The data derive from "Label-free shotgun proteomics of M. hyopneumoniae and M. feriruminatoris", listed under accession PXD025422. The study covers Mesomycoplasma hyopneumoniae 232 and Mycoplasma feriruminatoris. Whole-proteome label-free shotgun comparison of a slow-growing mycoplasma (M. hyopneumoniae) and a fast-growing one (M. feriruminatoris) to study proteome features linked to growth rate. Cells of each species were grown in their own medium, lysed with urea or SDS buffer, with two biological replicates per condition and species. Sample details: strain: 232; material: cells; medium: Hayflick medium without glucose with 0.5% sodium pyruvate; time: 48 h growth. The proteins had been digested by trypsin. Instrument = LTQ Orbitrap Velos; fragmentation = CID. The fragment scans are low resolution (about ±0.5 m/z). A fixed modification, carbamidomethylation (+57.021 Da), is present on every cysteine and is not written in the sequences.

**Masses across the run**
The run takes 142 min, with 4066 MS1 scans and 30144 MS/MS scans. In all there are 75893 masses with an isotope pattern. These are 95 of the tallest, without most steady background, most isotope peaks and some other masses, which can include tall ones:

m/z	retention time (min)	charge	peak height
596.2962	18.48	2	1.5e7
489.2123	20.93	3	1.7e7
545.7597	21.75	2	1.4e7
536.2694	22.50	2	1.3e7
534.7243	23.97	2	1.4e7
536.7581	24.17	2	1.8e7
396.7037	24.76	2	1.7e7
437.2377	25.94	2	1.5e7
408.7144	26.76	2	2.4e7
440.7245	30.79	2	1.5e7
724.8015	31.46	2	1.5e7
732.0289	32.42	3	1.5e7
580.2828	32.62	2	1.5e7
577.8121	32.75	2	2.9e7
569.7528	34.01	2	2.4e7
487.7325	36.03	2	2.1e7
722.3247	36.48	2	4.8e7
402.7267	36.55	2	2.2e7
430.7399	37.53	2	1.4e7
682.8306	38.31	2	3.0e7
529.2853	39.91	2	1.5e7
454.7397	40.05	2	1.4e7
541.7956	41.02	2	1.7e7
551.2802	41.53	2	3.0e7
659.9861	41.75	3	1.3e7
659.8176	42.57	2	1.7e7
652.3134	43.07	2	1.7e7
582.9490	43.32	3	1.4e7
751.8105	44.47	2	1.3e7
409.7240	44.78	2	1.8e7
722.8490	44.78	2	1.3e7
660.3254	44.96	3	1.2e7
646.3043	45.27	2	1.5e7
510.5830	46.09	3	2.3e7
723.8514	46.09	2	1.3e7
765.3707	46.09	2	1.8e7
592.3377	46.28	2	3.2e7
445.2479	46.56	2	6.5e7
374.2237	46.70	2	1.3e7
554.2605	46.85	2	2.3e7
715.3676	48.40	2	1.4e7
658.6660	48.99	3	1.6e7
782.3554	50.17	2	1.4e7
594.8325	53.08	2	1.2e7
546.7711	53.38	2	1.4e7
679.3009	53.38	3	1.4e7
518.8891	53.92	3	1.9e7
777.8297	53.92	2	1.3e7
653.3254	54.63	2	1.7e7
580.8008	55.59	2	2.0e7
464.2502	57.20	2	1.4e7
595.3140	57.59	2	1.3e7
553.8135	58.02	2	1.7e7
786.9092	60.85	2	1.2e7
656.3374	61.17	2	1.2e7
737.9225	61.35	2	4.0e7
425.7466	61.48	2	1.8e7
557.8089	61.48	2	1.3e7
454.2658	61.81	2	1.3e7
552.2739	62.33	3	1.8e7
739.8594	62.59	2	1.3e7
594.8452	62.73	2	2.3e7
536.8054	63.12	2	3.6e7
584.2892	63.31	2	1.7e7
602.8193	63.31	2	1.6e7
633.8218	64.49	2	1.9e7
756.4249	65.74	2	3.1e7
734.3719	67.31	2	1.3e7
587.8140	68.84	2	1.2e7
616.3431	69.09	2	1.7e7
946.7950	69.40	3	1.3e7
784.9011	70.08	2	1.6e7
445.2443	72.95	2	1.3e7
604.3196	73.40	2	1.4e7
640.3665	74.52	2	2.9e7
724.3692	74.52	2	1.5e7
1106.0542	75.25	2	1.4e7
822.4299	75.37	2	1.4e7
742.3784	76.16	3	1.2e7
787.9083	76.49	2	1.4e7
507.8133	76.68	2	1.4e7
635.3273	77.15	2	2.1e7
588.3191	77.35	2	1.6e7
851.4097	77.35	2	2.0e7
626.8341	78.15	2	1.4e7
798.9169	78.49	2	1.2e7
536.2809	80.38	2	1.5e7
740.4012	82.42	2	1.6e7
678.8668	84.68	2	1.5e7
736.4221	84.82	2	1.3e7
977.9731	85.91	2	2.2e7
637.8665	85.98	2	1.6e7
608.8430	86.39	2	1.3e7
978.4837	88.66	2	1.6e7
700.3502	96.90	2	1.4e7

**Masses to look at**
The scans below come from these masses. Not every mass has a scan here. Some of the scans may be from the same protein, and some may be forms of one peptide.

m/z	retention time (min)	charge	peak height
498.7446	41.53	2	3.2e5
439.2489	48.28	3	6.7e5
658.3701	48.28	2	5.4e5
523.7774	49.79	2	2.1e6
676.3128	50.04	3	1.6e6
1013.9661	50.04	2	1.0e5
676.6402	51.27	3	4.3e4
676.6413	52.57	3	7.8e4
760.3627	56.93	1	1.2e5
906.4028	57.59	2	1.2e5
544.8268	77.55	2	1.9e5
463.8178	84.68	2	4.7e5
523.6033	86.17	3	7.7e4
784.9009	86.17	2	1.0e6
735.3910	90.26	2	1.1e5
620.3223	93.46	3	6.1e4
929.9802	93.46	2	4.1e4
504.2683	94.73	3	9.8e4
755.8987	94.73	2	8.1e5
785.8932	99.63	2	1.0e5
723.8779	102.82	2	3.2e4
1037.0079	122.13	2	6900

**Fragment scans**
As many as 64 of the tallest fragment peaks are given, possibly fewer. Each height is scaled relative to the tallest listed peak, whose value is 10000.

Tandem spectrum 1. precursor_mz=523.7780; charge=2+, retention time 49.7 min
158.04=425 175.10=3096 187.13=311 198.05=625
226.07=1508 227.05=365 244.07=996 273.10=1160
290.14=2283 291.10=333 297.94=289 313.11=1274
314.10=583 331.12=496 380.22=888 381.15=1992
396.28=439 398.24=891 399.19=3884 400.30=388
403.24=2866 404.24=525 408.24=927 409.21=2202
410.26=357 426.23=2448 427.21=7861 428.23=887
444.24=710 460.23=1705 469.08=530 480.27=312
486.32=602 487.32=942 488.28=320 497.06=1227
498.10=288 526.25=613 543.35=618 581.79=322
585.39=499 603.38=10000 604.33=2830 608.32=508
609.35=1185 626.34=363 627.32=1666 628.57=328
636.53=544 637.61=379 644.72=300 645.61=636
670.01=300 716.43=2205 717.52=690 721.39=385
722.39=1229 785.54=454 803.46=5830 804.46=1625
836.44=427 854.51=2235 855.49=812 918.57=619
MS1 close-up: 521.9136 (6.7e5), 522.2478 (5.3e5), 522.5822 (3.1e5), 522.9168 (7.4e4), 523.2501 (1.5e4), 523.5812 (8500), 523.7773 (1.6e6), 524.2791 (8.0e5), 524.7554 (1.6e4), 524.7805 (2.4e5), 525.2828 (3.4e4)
Fragment annotation: 175.10 y(1), 290.14 y(2), 403.24 y(3), 603.38 y(5), 716.43 y(6), 803.46 y(7), 918.57 y(8), 460.23 y(8)++, 244.07 b(2), 331.12 b(3), 444.24 b(4), 543.35 b(5), 158.04 y(1)-NH3, 273.10 y(2)-NH3, 486.32 y(4)-H2O, 487.32 y(4)-NH3, 585.39 y(5)-H2O, 785.54 y(7)-H2O, 226.07 b(2)-H2O, 313.11 b(3)-H2O, 426.23 b(4)-H2O, 427.21 b(4)-NH3, 526.25 b(5)-NH3, 626.34 b(6)-H2O, 627.32 b(6)-NH3, 854.51 b(8)-H2O, 404.24 y(3) iso1, 428.23 b(4)-NH3 iso1, 488.28 y(4)-NH3 iso1, 604.33 y(5) iso1, 717.52 y(6) iso1, 804.46 y(7) iso1, 855.49 b(8)-H2O iso1
Proposed sequence: QDSLVTIDR [confident]
Protein: DJ-1/PfpI domain-containing protein (mhp127, Q601S4, Mesomycoplasma hyopneumoniae)

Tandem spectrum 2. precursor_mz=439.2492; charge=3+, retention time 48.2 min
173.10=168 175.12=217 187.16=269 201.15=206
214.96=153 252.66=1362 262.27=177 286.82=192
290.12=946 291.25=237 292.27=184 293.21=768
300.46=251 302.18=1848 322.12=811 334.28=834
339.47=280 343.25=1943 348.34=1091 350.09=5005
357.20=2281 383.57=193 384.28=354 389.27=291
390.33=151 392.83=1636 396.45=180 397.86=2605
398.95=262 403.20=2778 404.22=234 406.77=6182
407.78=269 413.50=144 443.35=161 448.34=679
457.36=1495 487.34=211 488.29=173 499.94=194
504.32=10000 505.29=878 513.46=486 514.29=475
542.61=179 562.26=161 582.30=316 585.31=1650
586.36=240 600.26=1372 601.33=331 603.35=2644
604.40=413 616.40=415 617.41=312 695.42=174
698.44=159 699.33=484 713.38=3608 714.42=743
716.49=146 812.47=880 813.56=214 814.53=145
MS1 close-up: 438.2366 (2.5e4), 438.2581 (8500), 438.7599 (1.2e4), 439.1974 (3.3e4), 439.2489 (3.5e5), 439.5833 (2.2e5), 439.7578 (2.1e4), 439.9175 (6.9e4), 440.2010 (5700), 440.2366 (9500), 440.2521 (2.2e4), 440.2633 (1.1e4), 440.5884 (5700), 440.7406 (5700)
Against scan 1, this peptide measures about 269.18 Da heavier. Recurring here: scan 1's y(1), y(2), y(3) and y(5). Shifted by that mass: that scan's b(3) to 600.26 (b(5) here), b(4) to 713.38 (b(6) here), b(5) to 812.47 (b(7) here).
Fragment annotation: 175.12 y(1), 290.12 y(2), 403.20 y(3), 504.32 y(4), 252.66 y(4)++, 603.35 y(5), 302.18 y(5)++, 600.26 b(5), 713.38 b(6), 357.20 b(6)++, 812.47 b(7), 406.77 b(7)++, 457.36 b(8)++, 585.31 y(5)-H2O, 293.21 y(5)-H2O++, 582.30 b(5)-H2O, 348.34 b(6)-H2O++, 397.86 b(7)-H2O++, 404.22 y(3) iso1, 505.29 y(4) iso1, 586.36 y(5)-H2O iso1, 601.33 b(5) iso1, 604.40 y(5) iso1, 714.42 b(6) iso1, 813.56 b(7) iso1
Proposed sequence: LRQDSLVTIDR [confident]
Protein: DJ-1/PfpI domain-containing protein (mhp127, Q601S4, Mesomycoplasma hyopneumoniae)

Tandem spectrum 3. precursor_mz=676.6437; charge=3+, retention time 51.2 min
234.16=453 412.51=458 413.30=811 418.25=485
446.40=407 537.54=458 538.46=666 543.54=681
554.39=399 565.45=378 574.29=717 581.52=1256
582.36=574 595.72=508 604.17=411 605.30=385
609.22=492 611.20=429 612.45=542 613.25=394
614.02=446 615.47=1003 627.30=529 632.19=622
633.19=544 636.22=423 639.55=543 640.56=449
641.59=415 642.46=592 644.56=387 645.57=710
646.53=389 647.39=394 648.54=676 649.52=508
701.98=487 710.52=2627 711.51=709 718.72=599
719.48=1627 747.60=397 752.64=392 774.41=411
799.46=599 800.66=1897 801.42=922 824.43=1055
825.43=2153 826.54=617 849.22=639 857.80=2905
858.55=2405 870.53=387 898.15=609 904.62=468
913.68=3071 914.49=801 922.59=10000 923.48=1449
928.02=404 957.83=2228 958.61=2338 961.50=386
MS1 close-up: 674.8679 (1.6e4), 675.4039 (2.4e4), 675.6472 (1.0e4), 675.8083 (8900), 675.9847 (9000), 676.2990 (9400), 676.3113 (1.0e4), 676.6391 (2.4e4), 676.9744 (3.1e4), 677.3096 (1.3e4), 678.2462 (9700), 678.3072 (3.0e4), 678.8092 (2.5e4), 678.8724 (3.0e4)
Fragment annotation: 234.16 y(2), 825.43 y(7), 413.30 y(7)++, 581.52 y(10)++, 800.66 y(13)++, 857.80 y(14)++, 922.59 y(15)++, 615.47 y(15)+++, 957.83 y(16)++, 913.68 y(15)-H2O++, 574.29 b(5)-NH3, 719.48 y(12)++ or b(6), 826.54 y(7) iso1
Proposed sequence: LAENYQFSSYPN[Deamidated]QHNSK [possible]; or LAENYQFSSYPNQHN[Deamidated]SK [unlikely]; or LAEN[Deamidated]YQFSSYPNQHNSK [unlikely]; or LAENYQ[Deamidated]FSSYPNQHNSK [unlikely]
Protein: DJ-1/PfpI domain-containing protein (mhp127, Q601S4, Mesomycoplasma hyopneumoniae)

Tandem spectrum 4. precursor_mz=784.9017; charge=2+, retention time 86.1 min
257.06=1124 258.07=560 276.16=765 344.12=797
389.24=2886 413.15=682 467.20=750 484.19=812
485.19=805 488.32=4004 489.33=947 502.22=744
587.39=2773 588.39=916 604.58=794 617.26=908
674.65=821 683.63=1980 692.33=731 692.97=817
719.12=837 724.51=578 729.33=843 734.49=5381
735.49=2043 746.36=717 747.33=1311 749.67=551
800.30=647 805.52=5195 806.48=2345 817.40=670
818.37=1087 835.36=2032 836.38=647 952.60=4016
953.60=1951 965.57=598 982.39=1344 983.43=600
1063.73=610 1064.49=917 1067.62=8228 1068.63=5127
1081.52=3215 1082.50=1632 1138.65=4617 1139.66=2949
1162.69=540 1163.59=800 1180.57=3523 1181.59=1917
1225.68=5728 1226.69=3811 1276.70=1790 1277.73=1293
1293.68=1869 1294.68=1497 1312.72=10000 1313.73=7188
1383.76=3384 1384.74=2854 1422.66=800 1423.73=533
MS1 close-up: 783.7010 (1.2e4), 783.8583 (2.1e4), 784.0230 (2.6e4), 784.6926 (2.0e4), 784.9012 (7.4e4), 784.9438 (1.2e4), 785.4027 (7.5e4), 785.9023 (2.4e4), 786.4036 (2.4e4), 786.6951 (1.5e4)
Fragment annotation: 276.16 y(2), 389.24 y(3), 488.32 y(4), 587.39 y(5), 734.49 y(6), 805.52 y(7), 952.60 y(8), 1067.62 y(9), 1138.65 y(10), 1225.68 y(11), 1312.72 y(12), 1383.76 y(13), 692.33 y(13)++, 257.06 b(3), 344.12 b(4), 502.22 b(6), 617.26 b(7), 835.36 b(9), 982.39 b(10), 1081.52 b(11), 1180.57 b(12), 1293.68 b(13), 1422.66 b(14), 604.58 y(11)-H2O++, 683.63 y(13)-H2O++, 719.12 y(14)-H2O++, 413.15 b(5)-H2O, 484.19 b(6)-H2O, 746.36 b(8)-H2O, 747.33 b(8)-NH3, 817.40 b(9)-H2O, 818.37 b(9)-NH3, 965.57 b(10)-NH3, 1064.49 b(11)-NH3, 1162.69 b(12)-H2O, 1163.59 b(12)-NH3, 1276.70 b(13)-NH3, 489.33 y(4) iso1, 588.39 y(5) iso1, 735.49 y(6) iso1, 806.48 y(7) iso1, 836.38 b(9) iso1, 953.60 y(8) iso1, 983.43 b(10) iso1, 1068.63 y(9) iso1, 1082.50 b(11) iso1, 1139.66 y(10) iso1, 1181.59 b(12) iso1, 1226.69 y(11) iso1, 1277.73 b(13)-NH3 iso1, 1313.73 y(12) iso1, 1384.74 y(13) iso1, 1423.73 b(14) iso1
Proposed sequence: NAASSADFAFVVIEK [confident]
Protein: DJ-1/PfpI domain-containing protein (mhp127, Q601S4, Mesomycoplasma hyopneumoniae)

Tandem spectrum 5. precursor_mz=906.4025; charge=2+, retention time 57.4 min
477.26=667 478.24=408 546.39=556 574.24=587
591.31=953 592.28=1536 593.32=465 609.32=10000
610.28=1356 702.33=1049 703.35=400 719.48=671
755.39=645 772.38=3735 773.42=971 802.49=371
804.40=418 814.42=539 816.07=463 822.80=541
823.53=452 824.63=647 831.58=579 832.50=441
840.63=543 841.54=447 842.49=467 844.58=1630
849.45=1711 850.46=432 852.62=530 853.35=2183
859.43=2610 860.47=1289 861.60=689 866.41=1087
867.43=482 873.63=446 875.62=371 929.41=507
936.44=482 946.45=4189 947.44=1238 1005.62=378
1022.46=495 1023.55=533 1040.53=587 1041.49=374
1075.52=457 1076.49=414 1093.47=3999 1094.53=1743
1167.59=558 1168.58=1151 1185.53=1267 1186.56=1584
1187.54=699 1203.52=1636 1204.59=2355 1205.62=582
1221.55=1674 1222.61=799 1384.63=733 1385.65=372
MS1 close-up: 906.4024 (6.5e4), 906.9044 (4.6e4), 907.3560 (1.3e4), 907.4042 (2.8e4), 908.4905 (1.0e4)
Fragment annotation: 609.32 y(5), 772.38 y(6), 859.43 y(7), 946.45 y(8), 1093.47 y(9), 1221.55 y(10), 1384.63 y(11), 814.42 y(13)++, 591.31 b(5), 719.48 b(6), 866.41 b(7), 1040.53 b(9), 1203.52 b(10), 592.28 y(5)-NH3, 755.39 y(6)-NH3, 929.41 y(8)-NH3, 1075.52 y(9)-H2O, 1204.59 y(10)-NH3, 574.24 b(5)-NH3, 702.33 b(6)-NH3, 849.45 b(7)-NH3, 936.44 b(8)-NH3, 1022.46 b(9)-H2O, 1023.55 b(9)-NH3, 1185.53 b(10)-H2O, 1186.56 b(10)-NH3, 593.32 y(5)-NH3 iso1, 610.28 y(5) iso1, 703.35 b(6)-NH3 iso1, 773.42 y(6) iso1, 850.46 b(7)-NH3 iso1, 860.47 y(7) iso1, 867.43 b(7) iso1, 947.44 y(8) iso1, 1041.49 b(9) iso1, 1094.53 y(9) iso1, 1187.54 b(10)-NH3 iso1, 1205.62 y(10)-NH3 iso1, 1222.61 y(10) iso1, 1385.65 y(11) iso1
Proposed sequence: LAENYQFSSYPNQHN [confident]
Protein: DJ-1/PfpI domain-containing protein (mhp127, Q601S4, Mesomycoplasma hyopneumoniae)

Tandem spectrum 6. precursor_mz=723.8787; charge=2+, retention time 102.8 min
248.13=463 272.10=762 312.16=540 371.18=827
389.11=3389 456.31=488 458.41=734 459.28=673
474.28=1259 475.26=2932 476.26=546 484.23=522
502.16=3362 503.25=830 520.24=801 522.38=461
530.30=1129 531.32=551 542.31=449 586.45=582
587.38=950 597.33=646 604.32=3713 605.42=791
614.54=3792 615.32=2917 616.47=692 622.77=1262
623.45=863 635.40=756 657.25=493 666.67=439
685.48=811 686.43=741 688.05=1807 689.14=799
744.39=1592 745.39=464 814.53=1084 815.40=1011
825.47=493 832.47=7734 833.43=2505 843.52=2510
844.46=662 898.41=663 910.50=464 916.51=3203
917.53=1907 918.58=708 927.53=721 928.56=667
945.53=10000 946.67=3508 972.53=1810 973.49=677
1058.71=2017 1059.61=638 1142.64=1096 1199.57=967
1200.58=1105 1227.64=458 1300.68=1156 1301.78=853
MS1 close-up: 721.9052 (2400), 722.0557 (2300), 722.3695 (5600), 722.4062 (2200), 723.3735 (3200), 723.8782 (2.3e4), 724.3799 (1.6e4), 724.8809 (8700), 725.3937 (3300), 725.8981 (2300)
Fragment annotation: 248.13 y(2), 475.26 y(4), 604.32 y(5), 832.47 y(7), 945.53 y(8), 1058.71 y(9), 530.30 y(9)++, 622.77 y(10)++, 389.11 b(3), 502.16 b(4), 615.32 b(5), 744.39 b(6), 843.52 b(7), 972.53 b(8), 1199.57 b(10), 1300.68 b(11), 586.45 y(5)-H2O, 685.48 y(6)-H2O, 814.53 y(7)-H2O, 927.53 y(8)-H2O, 1227.64 y(10)-NH3, 371.18 b(3)-H2O, 484.23 b(4)-H2O, 597.33 b(5)-H2O, 825.47 b(7)-H2O, 474.28 a(4), 587.38 a(5), 476.26 y(4) iso1, 503.25 b(4) iso1, 605.42 y(5) iso1, 616.47 b(5) iso1, 745.39 b(6) iso1, 833.43 y(7) iso1, 844.46 b(7) iso1, 946.67 y(8) iso1, 973.49 b(8) iso1, 1059.61 y(9) iso1, 1301.78 b(11) iso1
Proposed sequence: SDWILEVENLTK [confident]
Protein: ABC transporter ATP binding protein (bcrA, Q600I8, Mesomycoplasma hyopneumoniae)

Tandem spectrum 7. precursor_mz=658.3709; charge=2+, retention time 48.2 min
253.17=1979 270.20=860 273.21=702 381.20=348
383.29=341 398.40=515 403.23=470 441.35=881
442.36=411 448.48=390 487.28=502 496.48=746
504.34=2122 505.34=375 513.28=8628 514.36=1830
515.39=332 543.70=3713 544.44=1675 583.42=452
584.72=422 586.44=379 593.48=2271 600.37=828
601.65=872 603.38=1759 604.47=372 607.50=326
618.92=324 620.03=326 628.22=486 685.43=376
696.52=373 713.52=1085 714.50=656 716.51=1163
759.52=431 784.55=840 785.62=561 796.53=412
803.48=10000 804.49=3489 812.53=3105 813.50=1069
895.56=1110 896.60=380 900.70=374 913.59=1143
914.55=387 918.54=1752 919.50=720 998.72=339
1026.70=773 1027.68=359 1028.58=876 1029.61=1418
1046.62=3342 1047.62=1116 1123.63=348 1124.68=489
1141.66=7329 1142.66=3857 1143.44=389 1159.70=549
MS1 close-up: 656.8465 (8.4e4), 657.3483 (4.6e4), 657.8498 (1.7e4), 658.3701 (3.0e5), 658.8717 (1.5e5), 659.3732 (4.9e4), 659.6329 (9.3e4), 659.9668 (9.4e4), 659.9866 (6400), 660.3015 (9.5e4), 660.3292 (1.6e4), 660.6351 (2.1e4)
The same neutral mass as scan 2, in a different charge state and at about the same time. Shared peaks include scan 2's b(5), b(6), b(7), y(3), y(4) and y(5).
Fragment annotation: 403.23 y(3), 504.34 y(4), 603.38 y(5), 716.51 y(6), 803.48 y(7), 918.54 y(8), 1046.62 y(9), 270.20 b(2), 398.40 b(3), 513.28 b(4), 600.37 b(5), 713.52 b(6), 812.53 b(7), 913.59 b(8), 1026.70 b(9), 1141.66 b(10), 273.21 y(2)-NH3, 487.28 y(4)-NH3, 586.44 y(5)-NH3, 1028.58 y(9)-H2O, 1029.61 y(9)-NH3, 253.17 b(2)-NH3, 381.20 b(3)-NH3, 583.42 b(5)-NH3, 696.52 b(6)-NH3, 895.56 b(8)-H2O, 1123.63 b(10)-H2O, 1124.68 b(10)-NH3, 685.43 a(6), 784.55 a(7), 998.72 a(9), 505.34 y(4) iso1, 514.36 b(4) iso1, 604.47 y(5) iso1, 714.50 b(6) iso1, 804.49 y(7) iso1, 813.50 b(7) iso1, 914.55 b(8) iso1, 919.50 y(8) iso1, 1027.68 b(9) iso1, 1047.62 y(9) iso1, 1142.66 b(10) iso1
Proposed sequence: LRQDSLVTIDR [confident]
Protein: DJ-1/PfpI domain-containing protein (mhp127, Q601S4, Mesomycoplasma hyopneumoniae)

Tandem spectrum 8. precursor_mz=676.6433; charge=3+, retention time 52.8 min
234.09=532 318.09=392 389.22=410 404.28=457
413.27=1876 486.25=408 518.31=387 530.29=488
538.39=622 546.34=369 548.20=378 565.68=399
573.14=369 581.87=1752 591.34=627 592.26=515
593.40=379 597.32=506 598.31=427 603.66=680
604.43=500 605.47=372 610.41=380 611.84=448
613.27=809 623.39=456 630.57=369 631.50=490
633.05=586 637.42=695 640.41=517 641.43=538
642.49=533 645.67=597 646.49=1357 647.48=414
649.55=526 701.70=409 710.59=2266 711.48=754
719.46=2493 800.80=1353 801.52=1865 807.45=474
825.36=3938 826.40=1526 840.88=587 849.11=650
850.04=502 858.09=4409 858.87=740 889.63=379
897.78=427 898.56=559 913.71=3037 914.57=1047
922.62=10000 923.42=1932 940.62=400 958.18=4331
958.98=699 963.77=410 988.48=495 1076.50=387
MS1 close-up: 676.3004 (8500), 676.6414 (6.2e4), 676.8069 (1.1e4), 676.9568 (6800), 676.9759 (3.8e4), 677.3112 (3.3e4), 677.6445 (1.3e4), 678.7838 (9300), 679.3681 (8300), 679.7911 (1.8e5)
Relative to scan 5, this peptide measures about 216.12 Da heavier. The peaks in common include scan 5's b(5). Shifted by that mass, divided by the ion's charge: that scan's y(5) to 825.36 (y(7) here), y(6) to 988.48 (y(8) here), y(13)++ to 922.62 (y(15)++ here).
Fragment annotation: 234.09 y(2), 613.27 y(5), 825.36 y(7), 413.27 y(7)++, 988.48 y(8), 538.39 y(9)++, 581.87 y(10)++, 800.80 y(13)++, 858.09 y(14)++, 922.62 y(15)++, 958.18 y(16)++, 591.34 b(5), 840.88 b(14)++, 807.45 y(7)-H2O, 646.49 y(11)-H2O++, 710.59 y(12)-H2O++, 719.46 y(12)++ or b(6), 826.40 y(7) iso1
Proposed sequence: LAENYQFSSYPN[Deamidated]QHNSK [possible]; or LAENYQFSSYPNQHN[Deamidated]SK [unlikely]
Protein: DJ-1/PfpI domain-containing protein (mhp127, Q601S4, Mesomycoplasma hyopneumoniae)

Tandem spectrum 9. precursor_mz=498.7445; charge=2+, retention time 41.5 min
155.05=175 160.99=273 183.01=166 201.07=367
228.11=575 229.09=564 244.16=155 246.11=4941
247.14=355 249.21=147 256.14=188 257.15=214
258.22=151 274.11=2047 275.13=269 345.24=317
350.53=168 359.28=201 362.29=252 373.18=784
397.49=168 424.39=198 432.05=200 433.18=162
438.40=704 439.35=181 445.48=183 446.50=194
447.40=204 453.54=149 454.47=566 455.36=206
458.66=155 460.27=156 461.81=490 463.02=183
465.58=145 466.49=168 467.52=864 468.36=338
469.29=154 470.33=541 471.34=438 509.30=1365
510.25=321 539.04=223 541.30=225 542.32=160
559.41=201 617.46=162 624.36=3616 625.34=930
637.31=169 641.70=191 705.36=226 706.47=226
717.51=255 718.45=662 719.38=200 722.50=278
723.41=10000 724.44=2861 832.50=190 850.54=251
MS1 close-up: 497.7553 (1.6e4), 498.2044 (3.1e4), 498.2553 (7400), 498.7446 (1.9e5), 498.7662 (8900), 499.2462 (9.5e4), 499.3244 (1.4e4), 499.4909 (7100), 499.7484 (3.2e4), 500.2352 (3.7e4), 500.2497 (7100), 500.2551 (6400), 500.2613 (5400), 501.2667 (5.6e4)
Fragment annotation: 438.40 y(3), 509.30 y(4), 624.36 y(5), 723.41 y(6), 362.29 y(6)++, 274.11 b(2), 373.18 b(3), 559.41 b(5), 850.54 b(7), 470.33 b(4)-H2O, 541.30 b(5)-H2O, 246.11 a(2), 345.24 a(3), 439.35 y(3) iso1, 510.25 y(4) iso1, 625.34 y(5) iso1, 724.44 y(6) iso1
Proposed sequence: CIVDAYQK [confident]
Protein: ABC transporter ATP binding protein (bcrA, Q600I8, Mesomycoplasma hyopneumoniae)

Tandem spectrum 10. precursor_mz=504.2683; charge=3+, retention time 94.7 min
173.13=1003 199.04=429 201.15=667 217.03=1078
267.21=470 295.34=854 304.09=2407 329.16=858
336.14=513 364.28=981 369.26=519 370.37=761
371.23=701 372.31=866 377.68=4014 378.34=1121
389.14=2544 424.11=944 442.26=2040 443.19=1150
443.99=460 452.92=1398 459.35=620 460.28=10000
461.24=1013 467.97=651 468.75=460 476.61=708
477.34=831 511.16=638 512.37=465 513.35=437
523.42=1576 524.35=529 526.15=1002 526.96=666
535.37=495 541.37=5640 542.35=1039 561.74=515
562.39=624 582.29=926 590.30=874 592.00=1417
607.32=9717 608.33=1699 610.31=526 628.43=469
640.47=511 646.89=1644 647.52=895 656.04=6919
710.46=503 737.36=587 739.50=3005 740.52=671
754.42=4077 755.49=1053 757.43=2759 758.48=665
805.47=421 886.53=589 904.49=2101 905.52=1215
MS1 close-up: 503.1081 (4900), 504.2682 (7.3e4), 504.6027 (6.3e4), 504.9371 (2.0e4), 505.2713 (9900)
Fragment annotation: 389.14 y(3), 460.28 y(4), 607.32 y(5), 754.42 y(6), 377.68 y(6)++, 535.37 y(9)++, 592.00 y(10)++, 656.04 y(11)++, 201.15 b(2), 329.16 b(3), 541.37 b(5), 628.43 b(6), 757.43 b(7), 904.49 b(8), 452.92 b(8)++, 590.30 y(5)-NH3, 737.36 y(6)-NH3, 646.89 y(11)-H2O++, 523.42 b(5)-H2O, 886.53 b(8)-H2O, 173.13 a(2), 526.15 b(9)++ or y(9)-H2O++, 461.24 y(4) iso1, 542.35 b(5) iso1, 608.33 y(5) iso1, 755.49 y(6) iso1, 758.48 b(7) iso1, 905.52 b(8) iso1
Proposed sequence: SIQLVSEFFAQNK [confident]
Protein: DJ-1/PfpI domain-containing protein (mhp127, Q601S4, Mesomycoplasma hyopneumoniae)

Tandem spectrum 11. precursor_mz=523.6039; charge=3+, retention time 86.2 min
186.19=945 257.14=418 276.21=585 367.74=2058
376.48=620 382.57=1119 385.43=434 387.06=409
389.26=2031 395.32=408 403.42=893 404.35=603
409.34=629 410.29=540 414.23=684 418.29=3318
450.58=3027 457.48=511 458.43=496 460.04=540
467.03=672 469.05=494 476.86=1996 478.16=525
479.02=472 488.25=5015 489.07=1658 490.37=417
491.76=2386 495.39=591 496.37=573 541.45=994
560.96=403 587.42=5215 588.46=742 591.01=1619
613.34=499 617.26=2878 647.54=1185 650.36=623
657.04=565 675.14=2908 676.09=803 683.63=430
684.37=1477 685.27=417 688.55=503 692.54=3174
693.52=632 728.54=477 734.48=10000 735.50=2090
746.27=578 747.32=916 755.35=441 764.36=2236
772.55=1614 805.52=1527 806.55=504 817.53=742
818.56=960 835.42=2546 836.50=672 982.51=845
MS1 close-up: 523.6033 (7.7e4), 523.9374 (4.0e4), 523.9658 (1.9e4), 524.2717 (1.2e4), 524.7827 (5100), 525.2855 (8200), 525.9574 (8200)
The same neutral mass as scan 4, in a different charge state and at about the same time. Recurring here: that scan's b(10), y(2), y(3), y(4), y(5), y(6), y(7) and y(13)++.
Fragment annotation: 276.21 y(2), 389.26 y(3), 488.25 y(4), 587.42 y(5), 734.48 y(6), 367.74 y(6)++, 805.52 y(7), 403.42 y(7)++, 476.86 y(8)++, 613.34 y(11)++, 657.04 y(12)++, 692.54 y(13)++, 186.19 b(2), 257.14 b(3), 617.26 b(7), 764.36 b(8), 382.57 b(8)++, 835.42 b(9), 418.29 b(9)++, 982.51 b(10), 491.76 b(10)++, 541.45 b(11)++, 591.01 b(12)++, 647.54 b(13)++, 414.23 b(5)-NH3, 747.32 b(8)-NH3, 489.07 y(4) iso1, 588.46 y(5) iso1, 735.50 y(6) iso1, 806.55 y(7) iso1, 836.50 b(9) iso1
Proposed sequence: NAASSADFAFVVIEK [confident]
Protein: DJ-1/PfpI domain-containing protein (mhp127, Q601S4, Mesomycoplasma hyopneumoniae)

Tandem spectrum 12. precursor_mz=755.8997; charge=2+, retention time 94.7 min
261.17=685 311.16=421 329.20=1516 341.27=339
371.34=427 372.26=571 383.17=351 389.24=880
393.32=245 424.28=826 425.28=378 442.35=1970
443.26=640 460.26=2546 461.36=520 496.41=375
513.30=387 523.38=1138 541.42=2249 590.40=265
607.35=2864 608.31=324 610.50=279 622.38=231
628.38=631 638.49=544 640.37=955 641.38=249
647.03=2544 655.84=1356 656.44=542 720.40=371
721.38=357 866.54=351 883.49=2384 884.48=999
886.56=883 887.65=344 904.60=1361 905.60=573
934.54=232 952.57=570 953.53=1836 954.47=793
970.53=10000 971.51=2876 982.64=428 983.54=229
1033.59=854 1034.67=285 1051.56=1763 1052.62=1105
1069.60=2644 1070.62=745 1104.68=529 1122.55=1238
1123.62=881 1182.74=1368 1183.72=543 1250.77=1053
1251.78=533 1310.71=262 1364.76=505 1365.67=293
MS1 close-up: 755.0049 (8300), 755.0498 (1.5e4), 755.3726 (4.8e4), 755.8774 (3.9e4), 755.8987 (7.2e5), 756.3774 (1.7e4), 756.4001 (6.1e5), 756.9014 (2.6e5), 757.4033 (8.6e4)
The same neutral mass as scan 10, in a different charge state and at about the same time. The peaks in common include scan 10's b(3), b(5), b(6), b(8), y(3), y(4), y(5) and y(11)++.
Fragment annotation: 261.17 y(2), 389.24 y(3), 460.26 y(4), 607.35 y(5), 883.49 y(7), 970.53 y(8), 1069.60 y(9), 1182.74 y(10), 1310.71 y(11), 655.84 y(11)++, 329.20 b(3), 442.35 b(4), 541.42 b(5), 628.38 b(6), 904.60 b(8), 1051.56 b(9), 1122.55 b(10), 1250.77 b(11), 1364.76 b(12), 371.34 y(3)-H2O, 372.26 y(3)-NH3, 590.40 y(5)-NH3, 866.54 y(7)-NH3, 952.57 y(8)-H2O, 953.53 y(8)-NH3, 647.03 y(11)-H2O++, 311.16 b(3)-H2O, 424.28 b(4)-H2O, 523.38 b(5)-H2O, 610.50 b(6)-H2O, 886.56 b(8)-H2O, 1033.59 b(9)-H2O, 1104.68 b(10)-H2O, 513.30 a(5), 461.36 y(4) iso1, 608.31 y(5) iso1, 884.48 y(7) iso1, 905.60 b(8) iso1, 954.47 y(8)-NH3 iso1, 971.51 y(8) iso1, 1052.62 b(9) iso1, 1070.62 y(9) iso1, 1123.62 b(10) iso1, 1183.72 y(10) iso1, 1251.78 b(11) iso1, 1365.67 b(12) iso1
Proposed sequence: SIQLVSEFFAQNK [confident]
Protein: DJ-1/PfpI domain-containing protein (mhp127, Q601S4, Mesomycoplasma hyopneumoniae)

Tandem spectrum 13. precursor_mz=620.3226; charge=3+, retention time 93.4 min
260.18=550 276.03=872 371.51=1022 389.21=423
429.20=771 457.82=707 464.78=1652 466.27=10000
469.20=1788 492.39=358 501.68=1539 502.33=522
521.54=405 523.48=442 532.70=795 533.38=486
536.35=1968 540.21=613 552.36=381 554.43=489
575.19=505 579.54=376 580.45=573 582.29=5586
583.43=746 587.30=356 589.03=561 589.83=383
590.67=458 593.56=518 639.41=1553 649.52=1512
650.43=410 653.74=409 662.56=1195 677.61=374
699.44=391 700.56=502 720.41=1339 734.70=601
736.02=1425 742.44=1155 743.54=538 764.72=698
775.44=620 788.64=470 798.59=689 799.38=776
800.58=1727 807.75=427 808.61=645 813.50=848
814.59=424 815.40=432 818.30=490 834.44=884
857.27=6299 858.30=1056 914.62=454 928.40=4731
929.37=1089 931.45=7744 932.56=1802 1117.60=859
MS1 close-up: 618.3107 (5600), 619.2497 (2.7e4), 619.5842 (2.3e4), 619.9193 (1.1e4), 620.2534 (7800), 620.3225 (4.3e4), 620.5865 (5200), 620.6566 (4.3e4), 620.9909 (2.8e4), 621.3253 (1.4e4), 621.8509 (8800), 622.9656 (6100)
Fragment annotation: 260.18 y(2), 389.21 y(3), 536.35 y(4), 649.52 y(5), 720.41 y(6), 834.44 y(7), 931.45 y(8), 466.27 y(8)++, 501.68 y(9)++, 1117.60 y(10), 639.41 y(11)++, 469.20 b(4), 582.29 b(5), 742.44 b(6), 371.51 b(6)++, 429.20 b(7)++, 928.40 b(8), 464.78 b(8)++, 662.56 b(12)++, 736.02 b(13)++, 800.58 b(14)++, 857.27 b(7) or b(15)++, 583.43 b(5) iso1, 650.43 y(5) iso1, 743.54 b(6) iso1, 929.37 b(8) iso1, 932.56 y(8) iso1
Proposed sequence: HIFAICDAPNAIFELK [confident]
Protein: DJ-1/PfpI domain-containing protein (mhp127, Q601S4, Mesomycoplasma hyopneumoniae)

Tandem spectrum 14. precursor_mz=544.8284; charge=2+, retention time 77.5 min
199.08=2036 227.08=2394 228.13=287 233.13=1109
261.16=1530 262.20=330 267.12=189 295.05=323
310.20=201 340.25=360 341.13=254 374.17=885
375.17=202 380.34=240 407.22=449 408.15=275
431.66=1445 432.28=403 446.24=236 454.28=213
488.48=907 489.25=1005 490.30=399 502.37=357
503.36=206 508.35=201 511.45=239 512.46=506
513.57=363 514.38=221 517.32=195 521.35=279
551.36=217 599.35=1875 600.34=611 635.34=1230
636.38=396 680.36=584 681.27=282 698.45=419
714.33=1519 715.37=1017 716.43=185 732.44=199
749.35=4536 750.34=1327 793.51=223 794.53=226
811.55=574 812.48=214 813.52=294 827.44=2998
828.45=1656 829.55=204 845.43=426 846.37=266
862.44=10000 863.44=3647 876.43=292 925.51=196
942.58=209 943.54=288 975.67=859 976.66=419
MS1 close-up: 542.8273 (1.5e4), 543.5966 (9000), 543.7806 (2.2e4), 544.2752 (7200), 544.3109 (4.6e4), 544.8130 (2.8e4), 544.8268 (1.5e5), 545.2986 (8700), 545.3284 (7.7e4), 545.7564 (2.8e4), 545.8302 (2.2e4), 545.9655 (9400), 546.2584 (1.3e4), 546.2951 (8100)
Fragment annotation: 261.16 y(2), 374.17 y(3), 521.35 y(4), 635.34 y(5), 749.35 y(6), 862.44 y(7), 431.66 y(7)++, 975.67 y(8), 488.48 y(8)++, 227.08 b(2), 340.25 b(3), 454.28 b(4), 942.58 b(8), 845.43 y(7)-NH3, 551.36 b(5)-NH3, 925.51 b(8)-NH3, 199.08 a(2), 636.38 y(5) iso1, 750.34 y(6) iso1, 846.37 y(7)-NH3 iso1, 863.44 y(7) iso1, 976.66 y(8) iso1
Proposed sequence: ILINNFLNK [confident]
Protein: ABC transporter ATP binding protein (bcrA, Q600I8, Mesomycoplasma hyopneumoniae)

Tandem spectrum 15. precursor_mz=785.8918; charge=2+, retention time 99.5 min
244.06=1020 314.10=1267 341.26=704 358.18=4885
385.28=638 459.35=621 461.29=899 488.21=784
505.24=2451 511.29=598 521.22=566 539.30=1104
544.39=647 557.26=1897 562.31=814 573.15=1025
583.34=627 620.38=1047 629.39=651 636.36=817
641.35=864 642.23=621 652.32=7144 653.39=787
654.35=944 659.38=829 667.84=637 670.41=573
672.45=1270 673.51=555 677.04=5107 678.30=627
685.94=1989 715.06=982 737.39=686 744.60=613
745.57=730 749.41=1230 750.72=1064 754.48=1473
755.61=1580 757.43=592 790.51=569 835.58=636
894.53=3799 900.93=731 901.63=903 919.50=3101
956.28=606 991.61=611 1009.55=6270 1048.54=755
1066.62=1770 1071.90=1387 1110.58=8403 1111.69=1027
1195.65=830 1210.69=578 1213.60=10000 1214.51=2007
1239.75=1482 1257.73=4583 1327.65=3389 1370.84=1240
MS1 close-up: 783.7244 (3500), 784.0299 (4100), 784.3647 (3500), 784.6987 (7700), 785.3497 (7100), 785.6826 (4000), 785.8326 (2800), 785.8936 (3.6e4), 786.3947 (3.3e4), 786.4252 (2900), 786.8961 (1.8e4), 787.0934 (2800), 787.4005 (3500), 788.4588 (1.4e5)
Fragment annotation: 244.06 y(2), 358.18 y(3), 505.24 y(4), 652.32 y(5), 894.53 y(7), 1009.55 y(8), 1110.58 y(9), 1257.73 y(10), 629.39 y(10)++, 1370.84 y(11), 685.94 y(11)++, 750.72 y(12)++, 314.10 b(3), 461.29 b(4), 562.31 b(5), 790.51 b(7), 919.50 b(8), 1066.62 b(9), 1213.60 b(10), 1327.65 b(11), 341.26 y(3)-NH3, 488.21 y(4)-NH3, 991.61 y(8)-H2O, 1239.75 y(10)-H2O, 620.38 y(10)-H2O++, 544.39 b(5)-H2O, 659.38 b(6)-H2O, 901.63 b(8)-H2O, 1048.54 b(9)-H2O, 1195.65 b(10)-H2O, 677.04 y(11)-H2O++ or b(6), 653.39 y(5) iso1, 1111.69 y(9) iso1, 1214.51 b(10) iso1
Proposed sequence: AEIFTDIEFFNPK [confident]
Protein: DJ-1/PfpI domain-containing protein (mhp127, Q601S4, Mesomycoplasma hyopneumoniae)

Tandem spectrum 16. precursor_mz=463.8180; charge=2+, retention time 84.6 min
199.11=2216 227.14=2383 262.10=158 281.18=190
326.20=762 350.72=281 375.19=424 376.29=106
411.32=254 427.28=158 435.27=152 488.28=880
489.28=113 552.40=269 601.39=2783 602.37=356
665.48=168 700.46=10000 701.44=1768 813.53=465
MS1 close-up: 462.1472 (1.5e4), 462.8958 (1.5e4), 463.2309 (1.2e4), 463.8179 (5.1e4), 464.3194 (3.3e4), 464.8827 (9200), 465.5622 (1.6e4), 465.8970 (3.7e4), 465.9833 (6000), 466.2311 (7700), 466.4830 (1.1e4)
Fragment annotation: 262.10 y(2), 375.19 y(3), 488.28 y(4), 601.39 y(5), 700.46 y(6), 350.72 y(6)++, 813.53 y(7), 227.14 b(2), 326.20 b(3), 552.40 b(5), 665.48 b(6), 199.11 a(2), 411.32 a(4), 376.29 y(3) iso1, 489.28 y(4) iso1, 602.37 y(5) iso1, 701.44 y(6) iso1
Proposed sequence: LLVILLDK [confident]
Protein: DJ-1/PfpI domain-containing protein (mhp127, Q601S4, Mesomycoplasma hyopneumoniae)

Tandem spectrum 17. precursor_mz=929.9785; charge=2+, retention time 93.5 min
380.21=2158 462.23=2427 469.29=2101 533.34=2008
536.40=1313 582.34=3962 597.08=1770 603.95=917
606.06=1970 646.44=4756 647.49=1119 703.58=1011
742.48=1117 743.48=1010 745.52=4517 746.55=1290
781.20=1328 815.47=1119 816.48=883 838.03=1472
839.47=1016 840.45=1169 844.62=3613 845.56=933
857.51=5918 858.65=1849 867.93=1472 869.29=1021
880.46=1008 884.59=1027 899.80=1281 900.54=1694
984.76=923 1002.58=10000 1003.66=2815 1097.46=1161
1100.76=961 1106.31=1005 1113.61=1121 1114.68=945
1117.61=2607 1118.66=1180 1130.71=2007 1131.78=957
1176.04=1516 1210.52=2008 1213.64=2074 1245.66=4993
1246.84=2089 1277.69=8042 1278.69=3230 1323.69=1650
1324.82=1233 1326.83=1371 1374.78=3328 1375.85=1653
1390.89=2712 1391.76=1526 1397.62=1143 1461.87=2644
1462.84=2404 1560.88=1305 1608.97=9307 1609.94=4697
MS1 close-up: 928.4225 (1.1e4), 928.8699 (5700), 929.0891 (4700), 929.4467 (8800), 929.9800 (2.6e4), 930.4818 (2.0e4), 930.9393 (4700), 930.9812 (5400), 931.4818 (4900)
Same neutral mass as scan 13, at another charge and at about the same time. Shared peaks include that scan's b(4), b(5), b(6), y(4) and y(10).
Fragment annotation: 536.40 y(4), 1002.58 y(9), 1117.61 y(10), 1277.69 y(11), 1390.89 y(12), 1461.87 y(13), 1608.97 y(14), 469.29 b(4), 582.34 b(5), 742.48 b(6), 857.51 b(7), 1210.52 b(11), 606.06 b(11)++, 1323.69 b(12), 380.21 b(3)-H2O, 839.47 b(7)-H2O, 858.65 b(7) iso1, 1003.66 y(9) iso1, 1118.66 y(10) iso1, 1278.69 y(11) iso1, 1324.82 b(12) iso1, 1391.76 y(12) iso1, 1462.84 y(13) iso1, 1609.94 y(14) iso1
Proposed sequence: HIFAICDAPNAIFELK [confident]
Protein: DJ-1/PfpI domain-containing protein (mhp127, Q601S4, Mesomycoplasma hyopneumoniae)

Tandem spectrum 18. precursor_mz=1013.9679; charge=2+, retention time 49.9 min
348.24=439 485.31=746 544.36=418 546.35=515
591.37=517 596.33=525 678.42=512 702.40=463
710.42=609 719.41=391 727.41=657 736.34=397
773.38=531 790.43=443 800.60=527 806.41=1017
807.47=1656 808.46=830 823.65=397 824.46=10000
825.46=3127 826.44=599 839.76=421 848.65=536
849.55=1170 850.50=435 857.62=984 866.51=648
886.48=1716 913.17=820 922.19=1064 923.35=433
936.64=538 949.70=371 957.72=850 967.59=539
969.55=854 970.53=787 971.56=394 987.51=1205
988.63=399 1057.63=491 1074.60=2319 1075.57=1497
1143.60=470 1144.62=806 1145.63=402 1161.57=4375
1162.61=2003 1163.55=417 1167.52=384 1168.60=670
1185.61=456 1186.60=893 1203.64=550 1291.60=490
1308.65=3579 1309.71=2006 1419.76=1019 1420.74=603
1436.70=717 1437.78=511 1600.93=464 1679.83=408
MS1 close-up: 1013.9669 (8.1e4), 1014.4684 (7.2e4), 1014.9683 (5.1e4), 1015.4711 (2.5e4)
Against scan 5, this peptide measures about 215.13 Da heavier. Recurring here: that scan's b(5), b(6), b(7) and b(10). Shifted by that mass: that scan's y(5) to 824.46 (y(7) here), y(6) to 987.51 (y(8) here), y(7) to 1074.60 (y(9) here), y(8) to 1161.57 (y(10) here), y(9) to 1308.65 (y(11) here).
Fragment annotation: 348.24 y(3), 485.31 y(4), 727.41 y(6), 824.46 y(7), 987.51 y(8), 1074.60 y(9), 1161.57 y(10), 1308.65 y(11), 1436.70 y(12), 800.60 y(13)++, 857.62 y(14)++, 922.19 y(15)++, 957.72 y(16)++, 591.37 b(5), 719.41 b(6), 866.51 b(7), 1203.64 b(10), 1679.83 b(14), 596.33 y(5)-NH3, 806.41 y(7)-H2O, 807.47 y(7)-NH3, 969.55 y(8)-H2O, 1143.60 y(10)-H2O, 1144.62 y(10)-NH3, 1291.60 y(11)-NH3, 1419.76 y(12)-NH3, 913.17 y(15)-H2O++, 702.40 b(6)-NH3, 849.55 b(7)-NH3, 1185.61 b(10)-H2O, 1186.60 b(10)-NH3, 808.46 y(7)-NH3 iso1, 825.46 y(7) iso1, 850.50 b(7)-NH3 iso1, 988.63 y(8) iso1, 1075.57 y(9) iso1, 1145.63 y(10)-NH3 iso1, 1162.61 y(10) iso1, 1309.71 y(11) iso1, 1420.74 y(12)-NH3 iso1, 1437.78 y(12) iso1
Proposed sequence: LAENYQFSSYPNQHNSK [confident]
Protein: DJ-1/PfpI domain-containing protein (mhp127, Q601S4, Mesomycoplasma hyopneumoniae)

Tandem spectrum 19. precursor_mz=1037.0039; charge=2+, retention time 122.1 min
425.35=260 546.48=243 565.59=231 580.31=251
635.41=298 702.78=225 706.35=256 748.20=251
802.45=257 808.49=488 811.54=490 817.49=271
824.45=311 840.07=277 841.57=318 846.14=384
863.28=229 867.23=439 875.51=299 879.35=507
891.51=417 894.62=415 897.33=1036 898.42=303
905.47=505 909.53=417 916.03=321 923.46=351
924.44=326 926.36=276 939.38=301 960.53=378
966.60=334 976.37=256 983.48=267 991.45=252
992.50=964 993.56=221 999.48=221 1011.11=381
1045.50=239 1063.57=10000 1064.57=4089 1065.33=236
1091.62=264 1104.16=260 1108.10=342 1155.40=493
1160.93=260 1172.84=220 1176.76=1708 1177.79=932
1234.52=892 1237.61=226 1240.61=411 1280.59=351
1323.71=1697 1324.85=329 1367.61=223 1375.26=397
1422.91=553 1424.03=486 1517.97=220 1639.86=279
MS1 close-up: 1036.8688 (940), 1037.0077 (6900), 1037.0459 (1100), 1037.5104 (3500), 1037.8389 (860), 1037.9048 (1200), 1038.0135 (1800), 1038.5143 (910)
Fragment annotation: 909.53 y(8), 966.60 y(9), 1063.57 y(10), 1176.76 y(11), 1323.71 y(12), 1422.91 y(13), 897.33 b(8), 891.51 y(8)-H2O, 879.35 b(8)-H2O, 992.50 b(9)-H2O, 898.42 b(8) iso1, 1064.57 y(10) iso1, 1177.79 y(11) iso1, 1324.85 y(12) iso1, 1424.03 y(13) iso1
Proposed sequence: SDDFDAVFIPGGFAAQLFR [probable]
Protein: DJ-1/PfpI domain-containing protein (mhp127, Q601S4, Mesomycoplasma hyopneumoniae)

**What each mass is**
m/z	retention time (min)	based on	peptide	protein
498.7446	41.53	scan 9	CIVDAYQK	bcrA
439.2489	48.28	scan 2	LRQDSLVTIDR	mhp127
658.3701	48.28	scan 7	LRQDSLVTIDR	mhp127
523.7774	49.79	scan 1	QDSLVTIDR	mhp127
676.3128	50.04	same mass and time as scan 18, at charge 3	LAENYQFSSYPNQHNSK	mhp127
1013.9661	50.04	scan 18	LAENYQFSSYPNQHNSK	mhp127
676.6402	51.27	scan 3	LAENYQFSSYPN[Deamidated]QHNSK (site uncertain)	mhp127
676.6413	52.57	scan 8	LAENYQFSSYPN[Deamidated]QHNSK (site uncertain)	mhp127
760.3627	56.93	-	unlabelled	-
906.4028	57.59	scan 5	LAENYQFSSYPNQHN	mhp127
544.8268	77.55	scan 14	ILINNFLNK	bcrA
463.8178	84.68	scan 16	LLVILLDK	mhp127
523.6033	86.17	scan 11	NAASSADFAFVVIEK	mhp127
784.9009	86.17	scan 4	NAASSADFAFVVIEK	mhp127
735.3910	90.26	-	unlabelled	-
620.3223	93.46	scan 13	HIFAICDAPNAIFELK	mhp127
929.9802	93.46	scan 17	HIFAICDAPNAIFELK	mhp127
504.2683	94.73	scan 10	SIQLVSEFFAQNK	mhp127
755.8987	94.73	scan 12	SIQLVSEFFAQNK	mhp127
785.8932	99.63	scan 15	AEIFTDIEFFNPK	mhp127
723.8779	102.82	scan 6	SDWILEVENLTK	bcrA
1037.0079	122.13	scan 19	SDDFDAVFIPGGFAAQLFR	mhp127

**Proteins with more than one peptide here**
- Scans 1, 2, 3, 4, 5, 7, 8, 10, 11, 12, 13, 15, 16, 17, 18 and 19: 10 peptides of DJ-1/PfpI domain-containing protein (mhp127, Q601S4, Mesomycoplasma hyopneumoniae). These scans cover residues 4-11, 27-39, 60-78, 83-128, 131-141 and 148-162 of its 178 residues.
- Scans 6, 9 and 14: 3 peptides of ABC transporter ATP binding protein (bcrA, Q600I8, Mesomycoplasma hyopneumoniae). These scans cover residues 2-13, 51-58 and 63-71 of its 238 residues.